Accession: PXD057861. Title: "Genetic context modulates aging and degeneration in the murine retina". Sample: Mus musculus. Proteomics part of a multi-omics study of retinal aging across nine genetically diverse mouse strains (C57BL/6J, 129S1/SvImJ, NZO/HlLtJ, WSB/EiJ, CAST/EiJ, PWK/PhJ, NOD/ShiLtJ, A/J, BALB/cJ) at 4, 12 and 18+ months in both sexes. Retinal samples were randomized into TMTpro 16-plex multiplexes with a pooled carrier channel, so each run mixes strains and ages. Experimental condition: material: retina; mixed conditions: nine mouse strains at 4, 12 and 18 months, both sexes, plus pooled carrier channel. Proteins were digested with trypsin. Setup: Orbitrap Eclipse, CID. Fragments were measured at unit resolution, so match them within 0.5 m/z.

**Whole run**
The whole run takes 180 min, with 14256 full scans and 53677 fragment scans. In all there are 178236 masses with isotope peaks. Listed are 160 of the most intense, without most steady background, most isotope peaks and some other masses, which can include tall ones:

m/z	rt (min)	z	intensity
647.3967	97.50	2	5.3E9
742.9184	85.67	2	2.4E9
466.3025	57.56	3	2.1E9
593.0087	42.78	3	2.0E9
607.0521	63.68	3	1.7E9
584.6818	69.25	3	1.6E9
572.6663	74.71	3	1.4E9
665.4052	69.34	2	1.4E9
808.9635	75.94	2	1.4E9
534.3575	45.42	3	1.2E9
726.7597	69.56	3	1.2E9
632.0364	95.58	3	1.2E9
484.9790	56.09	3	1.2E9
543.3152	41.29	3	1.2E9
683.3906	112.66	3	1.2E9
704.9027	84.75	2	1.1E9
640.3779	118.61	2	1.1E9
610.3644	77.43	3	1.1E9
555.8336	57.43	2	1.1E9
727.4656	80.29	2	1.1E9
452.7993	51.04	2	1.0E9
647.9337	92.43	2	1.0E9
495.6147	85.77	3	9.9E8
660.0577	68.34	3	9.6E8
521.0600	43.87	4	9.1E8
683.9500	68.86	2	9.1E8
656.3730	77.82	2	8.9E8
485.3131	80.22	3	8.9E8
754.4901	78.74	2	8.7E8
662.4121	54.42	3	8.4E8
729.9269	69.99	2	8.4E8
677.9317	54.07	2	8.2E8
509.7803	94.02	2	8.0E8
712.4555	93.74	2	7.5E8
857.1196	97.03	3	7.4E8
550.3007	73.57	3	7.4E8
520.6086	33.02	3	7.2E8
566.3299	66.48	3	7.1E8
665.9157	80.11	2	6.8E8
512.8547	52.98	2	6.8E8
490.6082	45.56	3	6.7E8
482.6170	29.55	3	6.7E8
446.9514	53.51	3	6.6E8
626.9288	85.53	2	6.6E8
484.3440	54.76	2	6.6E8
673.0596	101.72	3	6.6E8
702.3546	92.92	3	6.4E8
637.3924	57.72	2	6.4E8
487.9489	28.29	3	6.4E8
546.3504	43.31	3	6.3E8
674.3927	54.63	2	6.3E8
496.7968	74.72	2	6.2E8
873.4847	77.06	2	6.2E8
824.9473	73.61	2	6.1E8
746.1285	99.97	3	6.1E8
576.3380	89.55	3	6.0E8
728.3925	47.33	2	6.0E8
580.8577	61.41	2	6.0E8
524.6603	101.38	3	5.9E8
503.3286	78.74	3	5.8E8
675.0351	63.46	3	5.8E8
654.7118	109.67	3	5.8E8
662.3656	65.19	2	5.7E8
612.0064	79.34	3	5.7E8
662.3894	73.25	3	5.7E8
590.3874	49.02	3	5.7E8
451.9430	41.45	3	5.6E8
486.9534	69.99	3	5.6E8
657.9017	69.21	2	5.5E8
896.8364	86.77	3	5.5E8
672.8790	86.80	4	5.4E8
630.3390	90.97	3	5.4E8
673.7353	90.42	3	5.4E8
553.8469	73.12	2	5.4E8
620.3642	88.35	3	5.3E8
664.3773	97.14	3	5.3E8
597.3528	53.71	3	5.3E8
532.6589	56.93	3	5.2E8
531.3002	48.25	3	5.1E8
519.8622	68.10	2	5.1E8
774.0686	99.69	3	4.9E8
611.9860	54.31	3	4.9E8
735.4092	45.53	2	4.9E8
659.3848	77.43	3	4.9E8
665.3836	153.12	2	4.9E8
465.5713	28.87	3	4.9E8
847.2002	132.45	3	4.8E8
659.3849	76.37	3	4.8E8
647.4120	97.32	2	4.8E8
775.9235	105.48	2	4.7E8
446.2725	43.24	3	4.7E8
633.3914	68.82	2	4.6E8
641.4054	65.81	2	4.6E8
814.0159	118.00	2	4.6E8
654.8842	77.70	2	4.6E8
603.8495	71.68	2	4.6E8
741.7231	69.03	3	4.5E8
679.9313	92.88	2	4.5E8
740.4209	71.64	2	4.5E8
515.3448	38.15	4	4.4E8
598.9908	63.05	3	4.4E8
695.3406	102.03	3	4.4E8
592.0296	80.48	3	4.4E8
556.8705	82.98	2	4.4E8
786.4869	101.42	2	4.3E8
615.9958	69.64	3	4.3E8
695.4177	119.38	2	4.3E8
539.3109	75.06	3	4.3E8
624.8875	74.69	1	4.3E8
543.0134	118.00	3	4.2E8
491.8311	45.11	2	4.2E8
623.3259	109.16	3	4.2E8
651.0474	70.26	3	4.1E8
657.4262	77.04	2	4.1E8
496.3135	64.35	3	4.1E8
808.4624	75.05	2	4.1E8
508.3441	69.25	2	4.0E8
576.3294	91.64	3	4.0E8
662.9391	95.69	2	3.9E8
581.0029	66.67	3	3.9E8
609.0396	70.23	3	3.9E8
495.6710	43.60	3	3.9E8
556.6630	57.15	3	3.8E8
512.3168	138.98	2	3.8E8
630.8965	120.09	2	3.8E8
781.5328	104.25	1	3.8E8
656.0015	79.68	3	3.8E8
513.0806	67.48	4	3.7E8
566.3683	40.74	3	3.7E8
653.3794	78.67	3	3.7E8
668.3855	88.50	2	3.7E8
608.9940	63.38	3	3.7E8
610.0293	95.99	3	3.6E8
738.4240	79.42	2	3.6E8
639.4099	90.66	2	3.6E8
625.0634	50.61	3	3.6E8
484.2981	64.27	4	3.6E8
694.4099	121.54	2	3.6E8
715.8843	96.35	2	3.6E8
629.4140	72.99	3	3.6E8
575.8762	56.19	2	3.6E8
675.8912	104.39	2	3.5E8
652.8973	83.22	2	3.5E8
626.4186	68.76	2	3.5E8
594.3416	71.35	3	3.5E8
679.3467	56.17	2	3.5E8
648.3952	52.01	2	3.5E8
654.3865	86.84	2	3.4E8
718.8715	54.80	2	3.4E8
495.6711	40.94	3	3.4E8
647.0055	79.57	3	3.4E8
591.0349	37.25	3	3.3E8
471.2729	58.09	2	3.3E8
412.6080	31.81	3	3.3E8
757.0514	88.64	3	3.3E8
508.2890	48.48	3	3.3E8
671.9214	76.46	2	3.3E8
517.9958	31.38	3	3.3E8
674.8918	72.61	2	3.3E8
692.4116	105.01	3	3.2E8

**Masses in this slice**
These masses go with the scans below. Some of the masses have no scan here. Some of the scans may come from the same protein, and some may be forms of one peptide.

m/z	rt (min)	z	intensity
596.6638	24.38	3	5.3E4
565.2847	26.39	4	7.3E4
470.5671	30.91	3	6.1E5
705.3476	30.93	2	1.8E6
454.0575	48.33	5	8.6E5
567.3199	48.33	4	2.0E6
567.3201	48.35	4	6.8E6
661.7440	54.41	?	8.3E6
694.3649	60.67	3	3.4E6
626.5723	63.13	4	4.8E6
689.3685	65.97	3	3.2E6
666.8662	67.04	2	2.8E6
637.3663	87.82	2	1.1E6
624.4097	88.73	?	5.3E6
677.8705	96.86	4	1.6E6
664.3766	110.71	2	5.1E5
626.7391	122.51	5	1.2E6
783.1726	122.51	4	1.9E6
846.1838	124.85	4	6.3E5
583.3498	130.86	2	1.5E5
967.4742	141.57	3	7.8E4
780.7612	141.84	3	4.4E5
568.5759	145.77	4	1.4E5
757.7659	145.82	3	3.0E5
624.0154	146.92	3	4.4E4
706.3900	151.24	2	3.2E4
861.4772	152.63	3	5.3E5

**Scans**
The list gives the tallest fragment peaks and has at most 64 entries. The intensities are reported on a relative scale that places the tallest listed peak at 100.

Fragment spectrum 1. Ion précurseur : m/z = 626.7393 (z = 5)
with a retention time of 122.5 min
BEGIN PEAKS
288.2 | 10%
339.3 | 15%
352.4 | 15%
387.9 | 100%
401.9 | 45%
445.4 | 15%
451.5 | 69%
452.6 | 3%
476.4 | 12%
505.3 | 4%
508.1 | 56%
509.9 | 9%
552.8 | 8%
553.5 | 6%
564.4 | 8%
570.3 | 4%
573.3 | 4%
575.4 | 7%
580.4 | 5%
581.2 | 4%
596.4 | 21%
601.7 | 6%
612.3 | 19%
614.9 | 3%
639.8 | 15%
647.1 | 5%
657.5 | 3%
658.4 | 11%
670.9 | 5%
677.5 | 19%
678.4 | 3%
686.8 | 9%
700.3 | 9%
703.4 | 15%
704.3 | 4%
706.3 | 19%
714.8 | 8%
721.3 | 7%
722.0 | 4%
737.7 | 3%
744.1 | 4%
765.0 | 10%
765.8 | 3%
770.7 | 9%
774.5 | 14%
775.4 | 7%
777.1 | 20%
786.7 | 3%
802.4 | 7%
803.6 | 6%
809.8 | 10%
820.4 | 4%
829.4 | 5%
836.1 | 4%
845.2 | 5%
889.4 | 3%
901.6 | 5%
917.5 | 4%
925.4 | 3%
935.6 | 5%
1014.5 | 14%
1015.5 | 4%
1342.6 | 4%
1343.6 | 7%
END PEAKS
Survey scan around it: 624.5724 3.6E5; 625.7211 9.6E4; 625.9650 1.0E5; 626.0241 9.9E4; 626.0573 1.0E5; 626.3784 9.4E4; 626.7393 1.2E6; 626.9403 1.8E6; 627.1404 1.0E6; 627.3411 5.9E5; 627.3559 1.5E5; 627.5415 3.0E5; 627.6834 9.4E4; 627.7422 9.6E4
Best hit: [TMTpro]-GNVQVVIPFLTESYSSSQDPPEK[TMTpro]
Confidence: 99%
From: Ubiquitin-like modifier-activating enzyme 1 (Uba1, Q02053)
Peak labels: [(288.2, "b3++"), (339.3, "y3++"), (352.4, "b4++"), (387.9, "y4++"), (401.9, "b5++"), (445.4, "y5++"), (451.5, "y1"), (452.6, "y1 isotope"), (476.4, "b2"), (508.1, "b7++"), (552.8, "y7++"), (575.4, "b3"), (580.4, "y2"), (596.4, "y8++"), (639.8, "y9++"), (677.5, "y3"), (678.4, "y3 isotope"), (703.4, "b4"), (704.3, "b4 isotope"), (765.0, "y11++"), (774.5, "y4"), (775.4, "y4 isotope"), (802.4, "b5"), (820.4, "y12-H2O++"), (829.4, "y12++"), (836.1, "b13-H2O++"), (845.2, "b13++"), (889.4, "y5"), (901.6, "b6"), (1014.5, "b7"), (1015.5, "b7 isotope")]

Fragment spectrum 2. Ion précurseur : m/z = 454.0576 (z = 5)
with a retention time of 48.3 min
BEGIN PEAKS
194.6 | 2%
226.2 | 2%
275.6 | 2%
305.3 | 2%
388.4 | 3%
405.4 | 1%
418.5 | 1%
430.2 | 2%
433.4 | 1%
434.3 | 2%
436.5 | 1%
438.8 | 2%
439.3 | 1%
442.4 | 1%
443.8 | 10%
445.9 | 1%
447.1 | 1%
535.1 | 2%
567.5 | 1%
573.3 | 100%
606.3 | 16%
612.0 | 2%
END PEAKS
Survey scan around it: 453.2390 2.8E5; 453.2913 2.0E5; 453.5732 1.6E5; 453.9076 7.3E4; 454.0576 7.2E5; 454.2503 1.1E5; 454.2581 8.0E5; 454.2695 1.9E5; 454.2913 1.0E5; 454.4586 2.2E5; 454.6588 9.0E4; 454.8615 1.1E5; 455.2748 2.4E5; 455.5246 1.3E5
Best hit: [TMTpro]-VGSLDNAHHVPGGGNVK[TMTpro]
Confidence: 90%
From: Microtubule-associated protein 2 (Map2, P20357)
Peak labels: [(573.3, "b15+++"), (606.3, "b16+++")]

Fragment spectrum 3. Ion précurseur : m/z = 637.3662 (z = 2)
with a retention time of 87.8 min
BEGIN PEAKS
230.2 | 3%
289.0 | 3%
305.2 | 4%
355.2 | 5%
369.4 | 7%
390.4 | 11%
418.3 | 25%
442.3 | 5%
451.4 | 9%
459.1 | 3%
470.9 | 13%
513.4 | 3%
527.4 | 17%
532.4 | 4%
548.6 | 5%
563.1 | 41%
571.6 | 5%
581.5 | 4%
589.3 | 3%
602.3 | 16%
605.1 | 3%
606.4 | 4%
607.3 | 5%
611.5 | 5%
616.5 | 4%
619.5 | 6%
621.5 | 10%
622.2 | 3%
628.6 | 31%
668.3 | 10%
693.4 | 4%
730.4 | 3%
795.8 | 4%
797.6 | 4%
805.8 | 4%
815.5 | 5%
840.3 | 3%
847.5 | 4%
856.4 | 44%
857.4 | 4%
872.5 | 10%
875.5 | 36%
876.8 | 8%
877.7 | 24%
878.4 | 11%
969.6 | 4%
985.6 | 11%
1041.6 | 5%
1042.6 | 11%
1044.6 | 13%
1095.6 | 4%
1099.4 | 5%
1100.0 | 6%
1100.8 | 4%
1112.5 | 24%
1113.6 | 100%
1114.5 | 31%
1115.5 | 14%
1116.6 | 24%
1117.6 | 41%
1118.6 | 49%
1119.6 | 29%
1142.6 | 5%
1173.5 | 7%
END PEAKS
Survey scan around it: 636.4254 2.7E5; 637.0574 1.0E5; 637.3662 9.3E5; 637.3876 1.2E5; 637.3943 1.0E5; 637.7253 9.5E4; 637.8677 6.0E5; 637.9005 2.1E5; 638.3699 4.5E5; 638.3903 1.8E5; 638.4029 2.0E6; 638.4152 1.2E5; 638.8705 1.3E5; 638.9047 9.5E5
Best hit: [TMTpro]-IYSFGLGGR
Confidence: 99%
From: Sortilin (Sort1, Q6PHU5)
Peak labels: [(230.2, "y5++"), (289.0, "y3"), (390.4, "a1"), (418.3, "b1"), (442.3, "y5-NH3"), (581.5, "b2"), (589.3, "y6-NH3"), (606.4, "y6"), (628.6, "p-H2O++"), (668.3, "b3"), (693.4, "y7"), (815.5, "b4"), (856.4, "y8"), (857.4, "y8 isotope"), (872.5, "b5"), (985.6, "b6"), (1042.6, "b7")]

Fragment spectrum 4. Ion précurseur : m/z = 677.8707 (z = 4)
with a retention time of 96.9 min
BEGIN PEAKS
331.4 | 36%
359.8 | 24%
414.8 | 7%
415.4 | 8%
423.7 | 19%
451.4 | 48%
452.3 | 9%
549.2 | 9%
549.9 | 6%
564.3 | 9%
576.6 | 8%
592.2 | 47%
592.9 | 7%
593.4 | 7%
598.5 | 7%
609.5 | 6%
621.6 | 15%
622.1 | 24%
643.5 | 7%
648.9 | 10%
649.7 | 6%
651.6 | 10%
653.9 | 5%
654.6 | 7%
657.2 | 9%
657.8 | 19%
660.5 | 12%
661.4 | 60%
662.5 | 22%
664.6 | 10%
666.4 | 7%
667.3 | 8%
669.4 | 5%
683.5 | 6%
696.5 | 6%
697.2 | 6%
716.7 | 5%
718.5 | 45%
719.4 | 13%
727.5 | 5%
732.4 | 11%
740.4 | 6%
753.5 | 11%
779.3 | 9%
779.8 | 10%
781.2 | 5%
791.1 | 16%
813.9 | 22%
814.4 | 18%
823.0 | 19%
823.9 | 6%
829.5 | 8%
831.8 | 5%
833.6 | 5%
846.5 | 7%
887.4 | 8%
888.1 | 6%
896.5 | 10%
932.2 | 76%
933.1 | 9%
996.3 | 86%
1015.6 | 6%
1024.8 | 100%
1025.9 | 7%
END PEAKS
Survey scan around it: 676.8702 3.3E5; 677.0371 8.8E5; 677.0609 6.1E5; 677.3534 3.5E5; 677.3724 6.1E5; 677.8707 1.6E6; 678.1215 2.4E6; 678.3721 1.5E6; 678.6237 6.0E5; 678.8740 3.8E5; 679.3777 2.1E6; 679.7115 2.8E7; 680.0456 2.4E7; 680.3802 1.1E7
Best hit: [TMTpro]-GAALDVHESEPFSFAQGPLK[TMTpro]
Confidence: 99%
From: Isoform 2 of C-terminal-binding protein 2 (Ctbp2, P56546-2) (or a close relative)
Peak labels: [(331.4, "y3++"), (359.8, "y4++"), (423.7, "y5++"), (451.4, "y1"), (452.3, "y1 isotope"), (549.2, "b8++"), (564.3, "y2"), (592.9, "b9++"), (643.5, "y3-H2O"), (657.8, "b10++"), (661.4, "y3"), (662.5, "y3 isotope"), (718.5, "y4"), (719.4, "y4 isotope"), (732.4, "b5"), (779.8, "b12++"), (813.9, "b13-H2O++"), (823.0, "b13++"), (829.5, "y5-NH3"), (846.5, "y5"), (896.5, "b14++"), (932.2, "b15++"), (996.3, "b16++"), (1024.8, "b17++")]

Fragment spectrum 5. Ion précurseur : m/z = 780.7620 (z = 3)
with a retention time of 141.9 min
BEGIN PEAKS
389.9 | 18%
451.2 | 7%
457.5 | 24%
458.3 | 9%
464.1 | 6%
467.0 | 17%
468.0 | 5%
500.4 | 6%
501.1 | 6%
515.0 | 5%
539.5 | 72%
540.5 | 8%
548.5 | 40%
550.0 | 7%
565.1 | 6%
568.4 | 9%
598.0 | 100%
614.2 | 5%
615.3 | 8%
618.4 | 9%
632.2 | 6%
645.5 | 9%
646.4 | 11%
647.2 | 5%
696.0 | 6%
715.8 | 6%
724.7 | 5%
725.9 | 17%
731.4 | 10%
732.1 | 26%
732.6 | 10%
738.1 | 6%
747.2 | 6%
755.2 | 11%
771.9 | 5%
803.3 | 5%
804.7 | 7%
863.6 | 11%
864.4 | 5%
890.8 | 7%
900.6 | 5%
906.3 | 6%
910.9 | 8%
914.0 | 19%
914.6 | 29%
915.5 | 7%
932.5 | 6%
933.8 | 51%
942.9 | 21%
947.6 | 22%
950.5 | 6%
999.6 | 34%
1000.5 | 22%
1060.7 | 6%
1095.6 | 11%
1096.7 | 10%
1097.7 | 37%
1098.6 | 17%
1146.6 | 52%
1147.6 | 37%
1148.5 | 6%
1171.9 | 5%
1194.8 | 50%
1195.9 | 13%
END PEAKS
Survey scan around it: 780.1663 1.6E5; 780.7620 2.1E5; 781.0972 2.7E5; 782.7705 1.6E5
Best hit: [TMTpro]-LAELNSYVPVTAYTGPLVE
Confidence: 90%
From: Ubiquitin-like modifier-activating enzyme 1 (Uba1, Q02053)
Peak labels: [(457.5, "y4"), (467.0, "b6++ or y9-H2O++"), (548.5, "b7++"), (598.0, "b8++"), (615.3, "y6"), (618.4, "b3"), (646.4, "b9++"), (731.4, "b4"), (863.6, "b13++"), (914.0, "b14++"), (933.8, "b15-H2O++"), (942.9, "b15++"), (950.5, "y9"), (1095.6, "b7"), (1146.6, "y11"), (1147.6, "y11 isotope"), (1194.8, "b8"), (1195.9, "b8 isotope")]

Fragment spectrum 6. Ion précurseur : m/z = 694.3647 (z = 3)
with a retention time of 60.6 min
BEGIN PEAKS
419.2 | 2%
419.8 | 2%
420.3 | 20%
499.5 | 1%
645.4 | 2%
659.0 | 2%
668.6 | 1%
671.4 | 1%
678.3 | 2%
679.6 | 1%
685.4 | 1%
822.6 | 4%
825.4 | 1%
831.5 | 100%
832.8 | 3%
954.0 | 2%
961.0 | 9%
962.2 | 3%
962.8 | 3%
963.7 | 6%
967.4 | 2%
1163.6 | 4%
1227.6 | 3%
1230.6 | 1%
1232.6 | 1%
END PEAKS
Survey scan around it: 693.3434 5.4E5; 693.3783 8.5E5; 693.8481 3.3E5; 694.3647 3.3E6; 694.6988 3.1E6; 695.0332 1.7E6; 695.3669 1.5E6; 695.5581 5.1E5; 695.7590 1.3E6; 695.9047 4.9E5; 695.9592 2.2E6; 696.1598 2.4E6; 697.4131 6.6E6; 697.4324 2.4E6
Best hit: [TMTpro]-DPGTSRPVPSYGMLGSR
Confidence: 90%
From: Isoform 2 of C-terminal-binding protein 2 (Ctbp2, P56546-2) (or a close relative)
Peak labels: [(420.3, "b1"), (822.6, "y16-H2O++"), (831.5, "y16++"), (954.0, "b16++"), (967.4, "y9"), (1163.6, "y11")]

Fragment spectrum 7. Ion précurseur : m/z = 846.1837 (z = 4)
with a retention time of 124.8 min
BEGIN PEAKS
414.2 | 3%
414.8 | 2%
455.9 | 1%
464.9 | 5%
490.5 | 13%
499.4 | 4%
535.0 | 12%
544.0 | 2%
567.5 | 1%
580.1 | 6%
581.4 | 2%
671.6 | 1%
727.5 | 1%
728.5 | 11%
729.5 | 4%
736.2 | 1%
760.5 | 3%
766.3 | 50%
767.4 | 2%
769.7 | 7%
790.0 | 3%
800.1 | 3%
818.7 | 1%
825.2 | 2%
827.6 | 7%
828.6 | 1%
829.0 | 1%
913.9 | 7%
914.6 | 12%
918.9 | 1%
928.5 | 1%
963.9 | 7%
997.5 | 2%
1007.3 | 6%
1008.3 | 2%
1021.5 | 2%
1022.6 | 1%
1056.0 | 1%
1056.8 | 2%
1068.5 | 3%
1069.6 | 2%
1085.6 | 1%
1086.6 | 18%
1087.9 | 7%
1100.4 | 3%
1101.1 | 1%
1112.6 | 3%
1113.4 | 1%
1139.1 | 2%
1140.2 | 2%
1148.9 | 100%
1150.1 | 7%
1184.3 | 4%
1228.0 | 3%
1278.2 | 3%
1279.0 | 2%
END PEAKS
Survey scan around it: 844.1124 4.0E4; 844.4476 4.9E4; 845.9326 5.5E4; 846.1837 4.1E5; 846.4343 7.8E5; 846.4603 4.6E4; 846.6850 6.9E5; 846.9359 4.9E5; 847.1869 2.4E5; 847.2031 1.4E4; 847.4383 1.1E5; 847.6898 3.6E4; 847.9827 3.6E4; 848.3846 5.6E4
Best hit: [TMTpro]-EFFVTSAPWSVIDQQAIHPELN[Deamidated]GATYR
Confidence: 99%
From: Isoform 2 of C-terminal-binding protein 2 (Ctbp2, P56546-2) (or a close relative)
Peak labels: [(535.0, "b7-H2O++"), (728.5, "b3"), (729.5, "b3 isotope"), (766.3, "y20+++"), (790.0, "y21+++"), (800.1, "y14++"), (827.6, "b4"), (828.6, "b4 isotope"), (913.9, "y16++"), (1007.3, "y18++"), (1021.5, "y9"), (1022.6, "y9 isotope"), (1086.6, "b7"), (1100.4, "y19++"), (1112.6, "b17++"), (1148.9, "y20++"), (1184.3, "y21++"), (1228.0, "y22++"), (1278.2, "y23++")]

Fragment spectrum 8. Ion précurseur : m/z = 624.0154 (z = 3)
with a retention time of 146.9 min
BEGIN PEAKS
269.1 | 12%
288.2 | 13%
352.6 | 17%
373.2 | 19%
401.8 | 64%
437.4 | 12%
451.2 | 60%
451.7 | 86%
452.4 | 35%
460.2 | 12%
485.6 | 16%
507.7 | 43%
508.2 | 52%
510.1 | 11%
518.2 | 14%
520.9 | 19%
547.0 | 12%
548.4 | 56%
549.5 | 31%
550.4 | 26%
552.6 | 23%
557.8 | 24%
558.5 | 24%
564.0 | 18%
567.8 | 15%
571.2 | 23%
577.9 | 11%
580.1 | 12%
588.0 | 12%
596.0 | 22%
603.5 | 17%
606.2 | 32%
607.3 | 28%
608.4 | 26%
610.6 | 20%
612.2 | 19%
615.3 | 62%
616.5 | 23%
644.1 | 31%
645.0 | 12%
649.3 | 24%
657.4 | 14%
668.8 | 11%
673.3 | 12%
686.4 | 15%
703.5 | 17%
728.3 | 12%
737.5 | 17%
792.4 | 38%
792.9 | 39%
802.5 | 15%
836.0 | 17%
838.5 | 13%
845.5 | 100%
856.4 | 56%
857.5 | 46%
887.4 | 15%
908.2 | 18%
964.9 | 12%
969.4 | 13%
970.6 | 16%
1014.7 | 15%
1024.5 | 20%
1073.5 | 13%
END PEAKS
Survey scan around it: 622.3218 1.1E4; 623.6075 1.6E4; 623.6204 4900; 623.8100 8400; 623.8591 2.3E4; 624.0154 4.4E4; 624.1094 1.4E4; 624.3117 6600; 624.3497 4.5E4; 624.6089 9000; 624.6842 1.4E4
Against scan 1, the neutral mass is about 1259.64 Da lighter. The peaks in common include scan 1's b4, b5, b7, b7++ and b13++.
Best hit: [TMTpro]-GNVQVVIPFLTESY
Confidence: 90%
From: Ubiquitin-like modifier-activating enzyme 1 (Uba1, Q02053)
Peak labels: [(269.1, "y2"), (508.2, "b7++"), (612.2, "y5"), (686.4, "b10++ or b4-NH3"), (703.5, "b4"), (792.4, "b12-H2O++"), (802.5, "b5"), (845.5, "b13++"), (856.4, "y7"), (969.4, "y8"), (1014.7, "b7")]

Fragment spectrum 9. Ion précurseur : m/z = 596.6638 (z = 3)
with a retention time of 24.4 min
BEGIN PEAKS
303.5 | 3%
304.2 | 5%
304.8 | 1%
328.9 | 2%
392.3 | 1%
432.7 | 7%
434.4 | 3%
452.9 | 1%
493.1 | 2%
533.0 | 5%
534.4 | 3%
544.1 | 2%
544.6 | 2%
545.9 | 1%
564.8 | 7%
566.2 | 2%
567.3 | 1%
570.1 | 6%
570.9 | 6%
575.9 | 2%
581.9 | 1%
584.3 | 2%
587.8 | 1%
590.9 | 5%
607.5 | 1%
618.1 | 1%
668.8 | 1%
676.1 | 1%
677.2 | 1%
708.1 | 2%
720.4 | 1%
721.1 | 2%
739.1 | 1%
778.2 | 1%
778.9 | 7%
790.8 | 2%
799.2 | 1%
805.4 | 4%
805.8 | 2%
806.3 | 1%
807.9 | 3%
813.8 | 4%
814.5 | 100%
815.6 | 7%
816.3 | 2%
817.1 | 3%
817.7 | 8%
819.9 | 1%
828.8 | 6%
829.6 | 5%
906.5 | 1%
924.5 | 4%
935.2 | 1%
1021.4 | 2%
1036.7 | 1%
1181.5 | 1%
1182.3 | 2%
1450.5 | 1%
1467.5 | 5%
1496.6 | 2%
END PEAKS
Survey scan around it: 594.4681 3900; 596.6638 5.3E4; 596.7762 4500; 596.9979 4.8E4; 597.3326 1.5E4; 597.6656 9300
Best hit: [TMTpro]-SQSTSEQEK[TMTpro]R
Confidence: 90%
From: Breakpoint cluster region protein (Bcr, Q6PAJ1)
Peak labels: [(432.7, "y4++"), (924.5, "b6")]

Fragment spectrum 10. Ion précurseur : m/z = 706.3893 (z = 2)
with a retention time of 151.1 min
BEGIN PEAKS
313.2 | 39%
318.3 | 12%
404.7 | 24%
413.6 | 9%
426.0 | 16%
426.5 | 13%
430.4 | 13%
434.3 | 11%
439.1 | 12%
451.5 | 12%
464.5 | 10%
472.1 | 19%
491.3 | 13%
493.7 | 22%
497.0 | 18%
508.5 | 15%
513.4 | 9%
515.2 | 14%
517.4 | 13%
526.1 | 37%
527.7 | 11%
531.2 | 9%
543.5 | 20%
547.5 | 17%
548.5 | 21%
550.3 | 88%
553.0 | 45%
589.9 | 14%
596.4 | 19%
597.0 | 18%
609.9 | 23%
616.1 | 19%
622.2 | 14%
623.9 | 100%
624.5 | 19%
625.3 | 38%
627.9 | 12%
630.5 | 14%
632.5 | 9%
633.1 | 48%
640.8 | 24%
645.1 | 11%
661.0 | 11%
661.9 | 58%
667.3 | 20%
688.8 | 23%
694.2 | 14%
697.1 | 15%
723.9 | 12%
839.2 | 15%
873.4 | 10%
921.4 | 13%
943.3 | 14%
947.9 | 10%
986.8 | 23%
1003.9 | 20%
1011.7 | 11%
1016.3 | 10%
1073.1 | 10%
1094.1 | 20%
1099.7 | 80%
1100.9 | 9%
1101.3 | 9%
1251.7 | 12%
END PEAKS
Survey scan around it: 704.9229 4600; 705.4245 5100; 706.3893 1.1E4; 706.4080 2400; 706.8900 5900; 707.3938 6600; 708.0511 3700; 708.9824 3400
Best hit: [TMTpro]-WGPNNIIFF
Confidence: 80%
From: Sortilin (Sort1, Q6PHU5), if the peptide is right
Peak labels: [(313.2, "y2"), (426.5, "y3"), (491.3, "b1"), (548.5, "b2"), (873.4, "b5"), (921.4, "y8"), (1099.7, "b7"), (1100.9, "b7 isotope")]

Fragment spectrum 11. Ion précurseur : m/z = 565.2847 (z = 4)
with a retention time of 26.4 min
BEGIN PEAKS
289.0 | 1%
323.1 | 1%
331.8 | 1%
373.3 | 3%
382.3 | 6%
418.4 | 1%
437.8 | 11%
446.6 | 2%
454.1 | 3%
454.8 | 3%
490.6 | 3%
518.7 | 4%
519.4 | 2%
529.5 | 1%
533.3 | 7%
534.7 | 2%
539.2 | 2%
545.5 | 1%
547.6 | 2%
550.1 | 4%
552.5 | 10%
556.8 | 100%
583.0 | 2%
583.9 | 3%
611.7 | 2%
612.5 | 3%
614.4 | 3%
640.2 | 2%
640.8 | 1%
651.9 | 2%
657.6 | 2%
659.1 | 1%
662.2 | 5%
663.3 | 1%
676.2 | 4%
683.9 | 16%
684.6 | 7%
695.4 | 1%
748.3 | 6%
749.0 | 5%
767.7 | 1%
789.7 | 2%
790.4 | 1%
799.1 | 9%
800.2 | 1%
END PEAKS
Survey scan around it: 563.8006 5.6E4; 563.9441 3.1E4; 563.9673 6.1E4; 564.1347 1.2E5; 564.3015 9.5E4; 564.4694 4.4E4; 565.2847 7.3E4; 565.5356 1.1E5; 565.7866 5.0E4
Best hit: [TMTpro]-DGGQTESNEEGK[TMTpro]ENR
Confidence: 99%
From: Ubiquitin-associated protein 2-like (Ubap2l, Q80X50)
Peak labels: [(640.2, "y8++"), (662.2, "b4"), (663.3, "b4 isotope"), (683.9, "y9++"), (748.3, "y10++"), (799.1, "y11++")]

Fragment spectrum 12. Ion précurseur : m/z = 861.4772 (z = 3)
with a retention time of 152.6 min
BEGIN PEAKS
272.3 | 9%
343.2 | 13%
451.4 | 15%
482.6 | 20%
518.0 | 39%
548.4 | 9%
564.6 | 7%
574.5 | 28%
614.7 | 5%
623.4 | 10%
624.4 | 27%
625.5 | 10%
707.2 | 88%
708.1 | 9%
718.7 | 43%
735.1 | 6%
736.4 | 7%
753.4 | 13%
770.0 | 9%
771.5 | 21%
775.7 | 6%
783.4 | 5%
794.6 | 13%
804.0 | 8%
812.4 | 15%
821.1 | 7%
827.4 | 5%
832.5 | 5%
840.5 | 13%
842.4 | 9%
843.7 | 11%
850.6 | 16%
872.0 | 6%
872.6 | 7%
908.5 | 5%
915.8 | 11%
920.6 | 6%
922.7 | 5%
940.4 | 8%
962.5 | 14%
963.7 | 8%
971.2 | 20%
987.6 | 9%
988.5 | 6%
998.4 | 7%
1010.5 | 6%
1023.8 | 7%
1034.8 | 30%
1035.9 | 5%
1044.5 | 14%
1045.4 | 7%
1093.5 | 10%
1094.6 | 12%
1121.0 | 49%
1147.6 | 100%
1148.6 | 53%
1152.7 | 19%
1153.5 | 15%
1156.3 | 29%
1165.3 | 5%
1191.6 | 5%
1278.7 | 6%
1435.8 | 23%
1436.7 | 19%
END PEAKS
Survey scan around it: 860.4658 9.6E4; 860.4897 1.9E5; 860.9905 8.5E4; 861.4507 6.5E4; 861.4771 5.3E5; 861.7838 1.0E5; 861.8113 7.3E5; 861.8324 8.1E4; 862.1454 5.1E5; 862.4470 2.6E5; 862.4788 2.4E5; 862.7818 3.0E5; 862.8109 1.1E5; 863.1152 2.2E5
Best hit: [TMTpro]-NGFLNLALPFFGFSEPLAAPR
Confidence: 99%
From: Ubiquitin-like modifier-activating enzyme 1 (Uba1, Q02053)
Peak labels: [(272.3, "y2"), (343.2, "y3"), (518.0, "b7++"), (574.5, "b8++"), (623.4, "b3"), (624.4, "y6"), (625.5, "y6 isotope"), (718.7, "y13++"), (753.4, "y7"), (770.0, "b11++"), (832.5, "b5-H2O"), (840.5, "y8"), (850.6, "b5"), (872.0, "b13++"), (971.2, "b15-H2O++"), (987.6, "y9"), (988.5, "y9 isotope"), (1044.5, "y10"), (1045.4, "y10 isotope"), (1121.0, "b18++"), (1147.6, "b8"), (1148.6, "b8 isotope"), (1156.3, "b19++"), (1191.6, "y11"), (1435.8, "y13"), (1436.7, "y13 isotope")]

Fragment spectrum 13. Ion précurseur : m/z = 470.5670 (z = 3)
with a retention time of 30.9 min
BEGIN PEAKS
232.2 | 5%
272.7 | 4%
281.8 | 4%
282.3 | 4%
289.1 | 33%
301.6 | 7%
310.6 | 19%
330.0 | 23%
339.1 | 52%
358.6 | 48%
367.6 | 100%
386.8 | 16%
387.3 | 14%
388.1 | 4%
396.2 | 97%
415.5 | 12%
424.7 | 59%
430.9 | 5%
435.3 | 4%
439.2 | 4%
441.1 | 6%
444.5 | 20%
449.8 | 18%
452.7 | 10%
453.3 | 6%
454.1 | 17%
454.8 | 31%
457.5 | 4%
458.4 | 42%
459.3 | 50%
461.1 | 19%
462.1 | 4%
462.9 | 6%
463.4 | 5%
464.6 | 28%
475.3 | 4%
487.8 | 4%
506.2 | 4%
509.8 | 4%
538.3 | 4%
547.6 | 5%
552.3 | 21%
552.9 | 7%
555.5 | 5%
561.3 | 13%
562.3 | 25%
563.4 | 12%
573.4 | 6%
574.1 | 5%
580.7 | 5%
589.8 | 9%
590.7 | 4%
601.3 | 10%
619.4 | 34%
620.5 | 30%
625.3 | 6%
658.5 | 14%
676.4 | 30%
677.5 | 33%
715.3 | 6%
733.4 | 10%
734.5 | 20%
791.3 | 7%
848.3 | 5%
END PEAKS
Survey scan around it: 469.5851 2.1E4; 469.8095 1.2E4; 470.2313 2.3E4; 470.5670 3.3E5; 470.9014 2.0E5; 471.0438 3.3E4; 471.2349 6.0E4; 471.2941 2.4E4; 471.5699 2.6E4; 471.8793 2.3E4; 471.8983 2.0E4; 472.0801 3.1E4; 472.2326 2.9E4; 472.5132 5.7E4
Best hit: [TMTpro]-SGGGGGGGGSWGGR
Confidence: 99%
From: Heterogeneous nuclear ribonucleoprotein A0 (Hnrnpa0, Q9CX86)
Peak labels: [(232.2, "y2"), (289.1, "y3"), (330.0, "y7-H2O++"), (339.1, "y7++"), (367.6, "y8++ or b7++"), (396.2, "y9++ or b8++"), (452.7, "y11++"), (459.3, "b10-H2O++"), (464.6, "p-H2O+++"), (475.3, "y4"), (509.8, "y13++"), (561.3, "b11++"), (562.3, "y5"), (589.8, "b12++"), (601.3, "y6-H2O"), (619.4, "y6"), (676.4, "y7"), (677.5, "b6"), (733.4, "y8"), (734.5, "b7")]

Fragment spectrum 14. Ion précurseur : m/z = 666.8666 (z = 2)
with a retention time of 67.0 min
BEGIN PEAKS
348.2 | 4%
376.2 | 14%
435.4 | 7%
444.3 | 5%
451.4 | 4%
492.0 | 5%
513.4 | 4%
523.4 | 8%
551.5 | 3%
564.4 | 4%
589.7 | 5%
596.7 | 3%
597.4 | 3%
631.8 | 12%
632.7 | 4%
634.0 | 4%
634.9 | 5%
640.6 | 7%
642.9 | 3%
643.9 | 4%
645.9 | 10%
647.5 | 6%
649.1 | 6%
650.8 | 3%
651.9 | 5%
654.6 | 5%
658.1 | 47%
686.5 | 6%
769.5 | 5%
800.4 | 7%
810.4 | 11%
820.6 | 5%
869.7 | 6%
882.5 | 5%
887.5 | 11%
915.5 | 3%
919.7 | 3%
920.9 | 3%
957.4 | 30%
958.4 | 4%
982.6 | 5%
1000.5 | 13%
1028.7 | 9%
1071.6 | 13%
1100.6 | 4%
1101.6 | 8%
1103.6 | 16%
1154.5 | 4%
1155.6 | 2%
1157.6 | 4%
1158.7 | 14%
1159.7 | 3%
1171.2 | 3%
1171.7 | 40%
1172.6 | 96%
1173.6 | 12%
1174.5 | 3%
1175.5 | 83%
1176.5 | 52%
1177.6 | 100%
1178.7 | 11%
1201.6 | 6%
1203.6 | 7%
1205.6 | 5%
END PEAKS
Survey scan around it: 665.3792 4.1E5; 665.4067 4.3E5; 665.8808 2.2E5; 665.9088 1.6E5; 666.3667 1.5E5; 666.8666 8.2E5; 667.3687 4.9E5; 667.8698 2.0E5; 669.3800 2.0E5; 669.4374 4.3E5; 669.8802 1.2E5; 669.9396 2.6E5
Best hit: [TMTpro]-AFYNSLASR
Confidence: 99%
From: Isoform 2 of C-terminal-binding protein 2 (Ctbp2, P56546-2) (or a close relative)
Peak labels: [(376.2, "b1"), (523.4, "b2"), (658.1, "p-H2O++"), (800.4, "b4"), (810.4, "y7"), (887.5, "b5"), (957.4, "y8"), (958.4, "y8 isotope"), (982.6, "b6-H2O"), (1000.5, "b6"), (1071.6, "b7"), (1158.7, "b8"), (1159.7, "b8 isotope")]

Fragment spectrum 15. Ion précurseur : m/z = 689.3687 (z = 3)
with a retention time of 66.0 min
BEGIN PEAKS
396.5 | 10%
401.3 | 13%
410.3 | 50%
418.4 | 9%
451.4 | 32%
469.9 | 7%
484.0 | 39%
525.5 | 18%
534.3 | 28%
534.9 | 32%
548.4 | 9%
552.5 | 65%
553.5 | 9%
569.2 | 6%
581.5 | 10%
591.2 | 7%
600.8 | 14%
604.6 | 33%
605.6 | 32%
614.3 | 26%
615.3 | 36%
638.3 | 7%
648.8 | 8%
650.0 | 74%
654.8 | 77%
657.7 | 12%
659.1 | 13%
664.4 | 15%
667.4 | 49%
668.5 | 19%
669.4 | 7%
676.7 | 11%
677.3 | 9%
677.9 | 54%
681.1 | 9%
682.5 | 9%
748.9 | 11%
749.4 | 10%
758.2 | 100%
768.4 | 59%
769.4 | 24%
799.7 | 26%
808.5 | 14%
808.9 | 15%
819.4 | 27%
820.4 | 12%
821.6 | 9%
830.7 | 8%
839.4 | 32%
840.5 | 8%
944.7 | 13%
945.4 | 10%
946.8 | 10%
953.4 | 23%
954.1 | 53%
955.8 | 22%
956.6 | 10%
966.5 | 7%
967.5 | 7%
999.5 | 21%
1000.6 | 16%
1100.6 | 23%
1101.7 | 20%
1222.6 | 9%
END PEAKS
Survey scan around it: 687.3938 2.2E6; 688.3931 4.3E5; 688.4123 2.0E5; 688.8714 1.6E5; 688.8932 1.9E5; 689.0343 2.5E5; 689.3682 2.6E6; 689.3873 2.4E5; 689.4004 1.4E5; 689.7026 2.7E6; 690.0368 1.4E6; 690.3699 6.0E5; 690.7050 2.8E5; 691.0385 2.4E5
Best hit: [TMTpro]-IYTHFTC[Carbamidomethyl]ATDTK[TMTpro]
Confidence: 99%
From: Guanine nucleotide-binding protein G(i) subunit alpha-2 (Gnai2, P08752) (or a close relative)
Peak labels: [(410.3, "b4++"), (418.4, "b1"), (451.4, "y1"), (484.0, "b5++"), (525.5, "b6-H2O++"), (534.3, "b6++ or y2-H2O"), (552.5, "y2"), (553.5, "y2 isotope"), (581.5, "b2"), (614.3, "b7++"), (650.0, "b8++"), (664.4, "b3-H2O"), (667.4, "y3"), (668.5, "y3 isotope"), (682.5, "b3"), (748.9, "b10-H2O++"), (758.2, "b10++"), (768.4, "y4"), (769.4, "y4 isotope"), (808.5, "b11++"), (819.4, "b4"), (820.4, "b4 isotope"), (839.4, "y5"), (840.5, "y5 isotope"), (966.5, "b5"), (999.5, "y6"), (1000.6, "y6 isotope"), (1100.6, "y7"), (1101.7, "y7 isotope")]

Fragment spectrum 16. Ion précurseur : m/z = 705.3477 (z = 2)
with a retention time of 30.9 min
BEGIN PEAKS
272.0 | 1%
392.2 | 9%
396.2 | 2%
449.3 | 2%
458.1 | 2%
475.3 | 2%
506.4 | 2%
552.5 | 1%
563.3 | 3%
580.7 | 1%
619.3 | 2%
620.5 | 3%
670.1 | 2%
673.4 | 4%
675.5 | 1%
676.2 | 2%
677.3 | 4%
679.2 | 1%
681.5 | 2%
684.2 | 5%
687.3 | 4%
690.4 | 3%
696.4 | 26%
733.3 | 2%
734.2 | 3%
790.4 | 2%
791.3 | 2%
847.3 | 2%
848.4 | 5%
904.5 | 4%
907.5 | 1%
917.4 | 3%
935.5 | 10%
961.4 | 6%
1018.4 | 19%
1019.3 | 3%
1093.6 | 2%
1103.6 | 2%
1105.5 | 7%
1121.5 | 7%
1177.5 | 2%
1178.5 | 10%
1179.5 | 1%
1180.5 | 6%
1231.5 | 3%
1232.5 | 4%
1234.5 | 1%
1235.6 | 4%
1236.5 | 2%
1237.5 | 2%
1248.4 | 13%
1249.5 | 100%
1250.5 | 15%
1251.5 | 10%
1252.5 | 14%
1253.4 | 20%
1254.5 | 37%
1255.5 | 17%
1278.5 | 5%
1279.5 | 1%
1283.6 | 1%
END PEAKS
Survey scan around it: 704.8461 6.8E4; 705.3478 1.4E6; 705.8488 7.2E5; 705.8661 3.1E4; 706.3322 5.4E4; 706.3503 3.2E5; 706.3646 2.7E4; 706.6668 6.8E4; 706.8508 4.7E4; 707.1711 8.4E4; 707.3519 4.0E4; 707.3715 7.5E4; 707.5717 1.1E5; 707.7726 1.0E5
The same neutral mass as scan 13, at another charge and at about the same time. Shared peaks include scan 13's b6, b7, y4, y6 and y7.
Best hit: [TMTpro]-SGGGGGGGGSWGGR
Confidence: 99%
From: Heterogeneous nuclear ribonucleoprotein A0 (Hnrnpa0, Q9CX86)
Peak labels: [(392.2, "b1"), (449.3, "b2"), (475.3, "y4"), (506.4, "b3"), (563.3, "b4"), (619.3, "y6"), (620.5, "b5"), (676.2, "y7"), (677.3, "b6"), (696.4, "p-H2O++"), (734.2, "b7"), (790.4, "y9"), (791.3, "b8"), (847.3, "y10"), (848.4, "b9"), (904.5, "y11"), (917.4, "b10-H2O"), (935.5, "b10"), (961.4, "y12"), (1018.4, "y13"), (1019.3, "y13 isotope"), (1121.5, "b11"), (1178.5, "b12"), (1179.5, "b12 isotope"), (1235.6, "b13"), (1236.5, "b13 isotope")]

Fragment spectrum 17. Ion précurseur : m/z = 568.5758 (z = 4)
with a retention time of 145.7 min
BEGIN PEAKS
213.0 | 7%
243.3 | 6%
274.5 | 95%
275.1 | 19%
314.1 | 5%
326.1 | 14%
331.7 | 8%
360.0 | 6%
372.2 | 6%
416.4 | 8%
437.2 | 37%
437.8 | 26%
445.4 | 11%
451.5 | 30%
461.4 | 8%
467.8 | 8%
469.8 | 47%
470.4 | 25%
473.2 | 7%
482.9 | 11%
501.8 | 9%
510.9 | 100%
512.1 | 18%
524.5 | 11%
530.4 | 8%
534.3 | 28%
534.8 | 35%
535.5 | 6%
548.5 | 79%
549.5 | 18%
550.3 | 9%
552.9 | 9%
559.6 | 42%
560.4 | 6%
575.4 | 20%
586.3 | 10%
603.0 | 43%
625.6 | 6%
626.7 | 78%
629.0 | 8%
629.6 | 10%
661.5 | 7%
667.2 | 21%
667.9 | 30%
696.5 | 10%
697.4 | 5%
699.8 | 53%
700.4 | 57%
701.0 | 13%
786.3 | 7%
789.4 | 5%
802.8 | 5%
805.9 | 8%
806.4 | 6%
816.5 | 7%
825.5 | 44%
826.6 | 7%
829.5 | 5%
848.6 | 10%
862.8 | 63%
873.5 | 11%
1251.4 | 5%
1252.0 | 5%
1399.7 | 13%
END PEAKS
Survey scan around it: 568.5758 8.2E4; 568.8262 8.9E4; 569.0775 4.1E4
Best hit: [TMTpro]-YVEELEALFPDLPK[TMTpro]
Confidence: 99%
From: Exopolyphosphatase PRUNE1 (Prune1, Q8BIW1)
Peak labels: [(437.2, "y5++"), (451.5, "y1"), (510.9, "y6++"), (530.4, "y2-H2O"), (548.5, "y2"), (603.0, "y8++"), (626.7, "b8++"), (661.5, "y3"), (667.2, "y9++"), (696.5, "b3"), (697.4, "b3 isotope"), (699.8, "b9++"), (805.9, "b11++"), (825.5, "b4"), (826.6, "b4 isotope"), (862.8, "b12++"), (873.5, "y5"), (1252.0, "b8")]

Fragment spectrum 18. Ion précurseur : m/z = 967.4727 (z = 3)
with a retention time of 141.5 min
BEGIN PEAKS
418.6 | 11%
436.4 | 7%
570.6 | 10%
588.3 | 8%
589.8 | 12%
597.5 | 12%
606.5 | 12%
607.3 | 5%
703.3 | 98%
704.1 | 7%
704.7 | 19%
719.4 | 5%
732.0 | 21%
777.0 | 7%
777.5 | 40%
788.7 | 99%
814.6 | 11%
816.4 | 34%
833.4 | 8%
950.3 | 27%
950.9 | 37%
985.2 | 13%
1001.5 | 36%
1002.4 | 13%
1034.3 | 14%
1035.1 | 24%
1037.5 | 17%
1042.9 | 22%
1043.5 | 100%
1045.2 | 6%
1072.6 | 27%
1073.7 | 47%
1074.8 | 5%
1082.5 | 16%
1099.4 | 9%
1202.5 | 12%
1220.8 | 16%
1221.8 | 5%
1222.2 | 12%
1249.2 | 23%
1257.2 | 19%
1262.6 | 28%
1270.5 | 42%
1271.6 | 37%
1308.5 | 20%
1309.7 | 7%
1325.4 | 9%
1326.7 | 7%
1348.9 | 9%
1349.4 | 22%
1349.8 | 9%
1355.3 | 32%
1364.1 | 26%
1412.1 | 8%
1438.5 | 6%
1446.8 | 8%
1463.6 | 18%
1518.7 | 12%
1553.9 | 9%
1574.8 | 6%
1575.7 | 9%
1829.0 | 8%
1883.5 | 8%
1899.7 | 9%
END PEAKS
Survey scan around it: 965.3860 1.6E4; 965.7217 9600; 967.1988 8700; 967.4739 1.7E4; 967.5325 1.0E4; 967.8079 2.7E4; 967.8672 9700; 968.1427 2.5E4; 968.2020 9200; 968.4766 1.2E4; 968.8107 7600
Best hit: [TMTpro]-IYDDDFFQNLD[Dehydrated]GVANALDNIDAR
Confidence: 85%
From: Ubiquitin-like modifier-activating enzyme 1 (Uba1, Q02053)
Peak labels: [(588.3, "y5"), (703.3, "y6"), (704.1, "y6 isotope"), (732.0, "b9++"), (777.0, "y15++"), (788.7, "b10++"), (816.4, "y7"), (950.9, "b14++"), (1001.5, "y9"), (1002.4, "y9 isotope"), (1043.5, "b16++"), (1072.6, "y10"), (1073.7, "b6"), (1074.8, "b6 isotope"), (1099.4, "b17++"), (1202.5, "b7-H2O"), (1270.5, "b20++"), (1364.1, "b22++"), (1575.7, "b10"), (1829.0, "b13")]

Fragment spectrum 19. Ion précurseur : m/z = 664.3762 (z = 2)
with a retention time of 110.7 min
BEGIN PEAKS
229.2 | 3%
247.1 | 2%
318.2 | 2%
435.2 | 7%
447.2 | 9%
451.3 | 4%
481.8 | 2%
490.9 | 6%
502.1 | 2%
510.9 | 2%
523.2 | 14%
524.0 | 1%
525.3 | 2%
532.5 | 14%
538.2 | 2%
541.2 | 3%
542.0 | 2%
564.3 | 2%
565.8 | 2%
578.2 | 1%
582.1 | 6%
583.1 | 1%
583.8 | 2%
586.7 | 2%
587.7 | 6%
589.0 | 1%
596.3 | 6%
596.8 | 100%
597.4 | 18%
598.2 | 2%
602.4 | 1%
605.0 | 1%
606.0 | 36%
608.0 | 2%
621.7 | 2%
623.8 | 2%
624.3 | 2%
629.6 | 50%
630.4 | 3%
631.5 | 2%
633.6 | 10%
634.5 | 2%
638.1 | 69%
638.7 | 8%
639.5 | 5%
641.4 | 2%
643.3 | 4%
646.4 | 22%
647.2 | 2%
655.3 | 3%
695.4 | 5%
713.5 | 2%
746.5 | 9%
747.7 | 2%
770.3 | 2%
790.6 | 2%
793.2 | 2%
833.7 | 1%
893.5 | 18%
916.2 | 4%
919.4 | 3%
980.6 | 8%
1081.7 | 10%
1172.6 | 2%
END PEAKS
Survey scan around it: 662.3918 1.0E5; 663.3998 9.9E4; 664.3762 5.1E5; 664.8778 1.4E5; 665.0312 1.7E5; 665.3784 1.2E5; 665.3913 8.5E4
Best hit: [TMTpro]-QSILFSTEV
Confidence: 90%
From: Breakpoint cluster region protein (Bcr, Q6PAJ1)
Peak labels: [(229.2, "y2-H2O"), (247.1, "y2"), (435.2, "y4"), (655.3, "p-H2O++"), (695.4, "y6"), (746.5, "b4"), (893.5, "b5"), (980.6, "b6"), (1081.7, "b7")]

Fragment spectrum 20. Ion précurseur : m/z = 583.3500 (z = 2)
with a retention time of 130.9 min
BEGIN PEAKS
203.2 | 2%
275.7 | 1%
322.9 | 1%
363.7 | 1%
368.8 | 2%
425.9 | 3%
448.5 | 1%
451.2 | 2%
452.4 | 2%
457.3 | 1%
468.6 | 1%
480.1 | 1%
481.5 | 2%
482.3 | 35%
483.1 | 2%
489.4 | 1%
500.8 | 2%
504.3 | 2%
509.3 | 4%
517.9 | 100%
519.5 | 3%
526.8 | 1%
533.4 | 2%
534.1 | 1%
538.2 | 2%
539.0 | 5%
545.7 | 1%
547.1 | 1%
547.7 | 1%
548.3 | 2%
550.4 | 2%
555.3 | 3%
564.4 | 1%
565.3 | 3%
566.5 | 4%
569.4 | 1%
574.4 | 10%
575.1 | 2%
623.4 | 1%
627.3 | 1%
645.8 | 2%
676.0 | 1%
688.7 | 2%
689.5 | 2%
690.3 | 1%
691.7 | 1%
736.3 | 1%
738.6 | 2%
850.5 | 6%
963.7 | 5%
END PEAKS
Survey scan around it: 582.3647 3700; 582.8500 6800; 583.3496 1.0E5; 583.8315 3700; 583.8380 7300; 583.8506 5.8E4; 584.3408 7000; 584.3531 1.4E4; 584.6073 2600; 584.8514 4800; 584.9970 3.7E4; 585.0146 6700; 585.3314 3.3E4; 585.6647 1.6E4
Best hit: [TMTpro]-NGFLNLAL
Confidence: 85%
From: Ubiquitin-like modifier-activating enzyme 1 (Uba1, Q02053)
Peak labels: [(203.2, "y2"), (574.4, "p-H2O++"), (850.5, "b5"), (963.7, "b6")]

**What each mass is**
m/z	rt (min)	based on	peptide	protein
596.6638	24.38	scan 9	[TMTpro]-SQSTSEQEK[TMTpro]R	Bcr
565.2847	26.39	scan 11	[TMTpro]-DGGQTESNEEGK[TMTpro]ENR	Ubap2l
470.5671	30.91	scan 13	[TMTpro]-SGGGGGGGGSWGGR	Hnrnpa0
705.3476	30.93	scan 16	[TMTpro]-SGGGGGGGGSWGGR	Hnrnpa0
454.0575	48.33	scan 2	[TMTpro]-VGSLDNAHHVPGGGNVK[TMTpro]	Map2
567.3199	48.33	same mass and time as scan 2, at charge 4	[TMTpro]-VGSLDNAHHVPGGGNVK[TMTpro]	Map2
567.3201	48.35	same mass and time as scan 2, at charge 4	[TMTpro]-VGSLDNAHHVPGGGNVK[TMTpro]	Map2
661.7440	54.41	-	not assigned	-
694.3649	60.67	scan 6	[TMTpro]-DPGTSRPVPSYGMLGSR	Ctbp2 (or a close relative)
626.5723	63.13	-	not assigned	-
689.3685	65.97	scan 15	[TMTpro]-IYTHFTC[Carbamidomethyl]ATDTK[TMTpro]	Gnai2 (or a close relative)
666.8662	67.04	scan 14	[TMTpro]-AFYNSLASR	Ctbp2 (or a close relative)
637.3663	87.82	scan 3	[TMTpro]-IYSFGLGGR	Sort1
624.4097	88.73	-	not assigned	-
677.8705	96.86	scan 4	[TMTpro]-GAALDVHESEPFSFAQGPLK[TMTpro]	Ctbp2 (or a close relative)
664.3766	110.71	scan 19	[TMTpro]-QSILFSTEV	Bcr
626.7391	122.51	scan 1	[TMTpro]-GNVQVVIPFLTESYSSSQDPPEK[TMTpro]	Uba1
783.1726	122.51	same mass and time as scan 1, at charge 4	[TMTpro]-GNVQVVIPFLTESYSSSQDPPEK[TMTpro]	Uba1
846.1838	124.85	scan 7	[TMTpro]-EFFVTSAPWSVIDQQAIHPELN[Deamidated]GATYR	Ctbp2 (or a close relative)
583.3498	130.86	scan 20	[TMTpro]-NGFLNLAL	Uba1
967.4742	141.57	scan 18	[TMTpro]-IYDDDFFQNLD[Dehydrated]GVANALDNIDAR	Uba1
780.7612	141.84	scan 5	[TMTpro]-LAELNSYVPVTAYTGPLVE	Uba1
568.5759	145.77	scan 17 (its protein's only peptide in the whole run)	[TMTpro]-YVEELEALFPDLPK[TMTpro]	Prune1 (rests on one peptide)
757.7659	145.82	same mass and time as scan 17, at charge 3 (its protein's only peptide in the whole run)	[TMTpro]-YVEELEALFPDLPK[TMTpro]	Prune1 (rests on one peptide)
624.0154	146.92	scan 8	[TMTpro]-GNVQVVIPFLTESY	Uba1
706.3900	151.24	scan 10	[TMTpro]-WGPNNIIFF (uncertain)	Sort1, if the peptide is right
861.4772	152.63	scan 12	[TMTpro]-NGFLNLALPFFGFSEPLAAPR	Uba1

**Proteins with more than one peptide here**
- Scans 1, 5, 8, 12, 18 and 20: 6 peptides of Ubiquitin-like modifier-activating enzyme 1 (Uba1, Q02053). These scans cover residues 135-153, 559-581, 605-627 and 924-944 of its 1058 residues.
- Scans 4, 6, 7 and 14: 4 peptides of Isoform 2 of C-terminal-binding protein 2 (Ctbp2, P56546-2). These scans cover residues 66-74, 121-137, 835-854 and 903-929 of its 988 residues. Each could also come from a close relative.
- Scans 9 and 19: 2 peptides of Breakpoint cluster region protein (Bcr, Q6PAJ1). These scans cover residues 301-310 and 1262-1270 of its 1270 residues.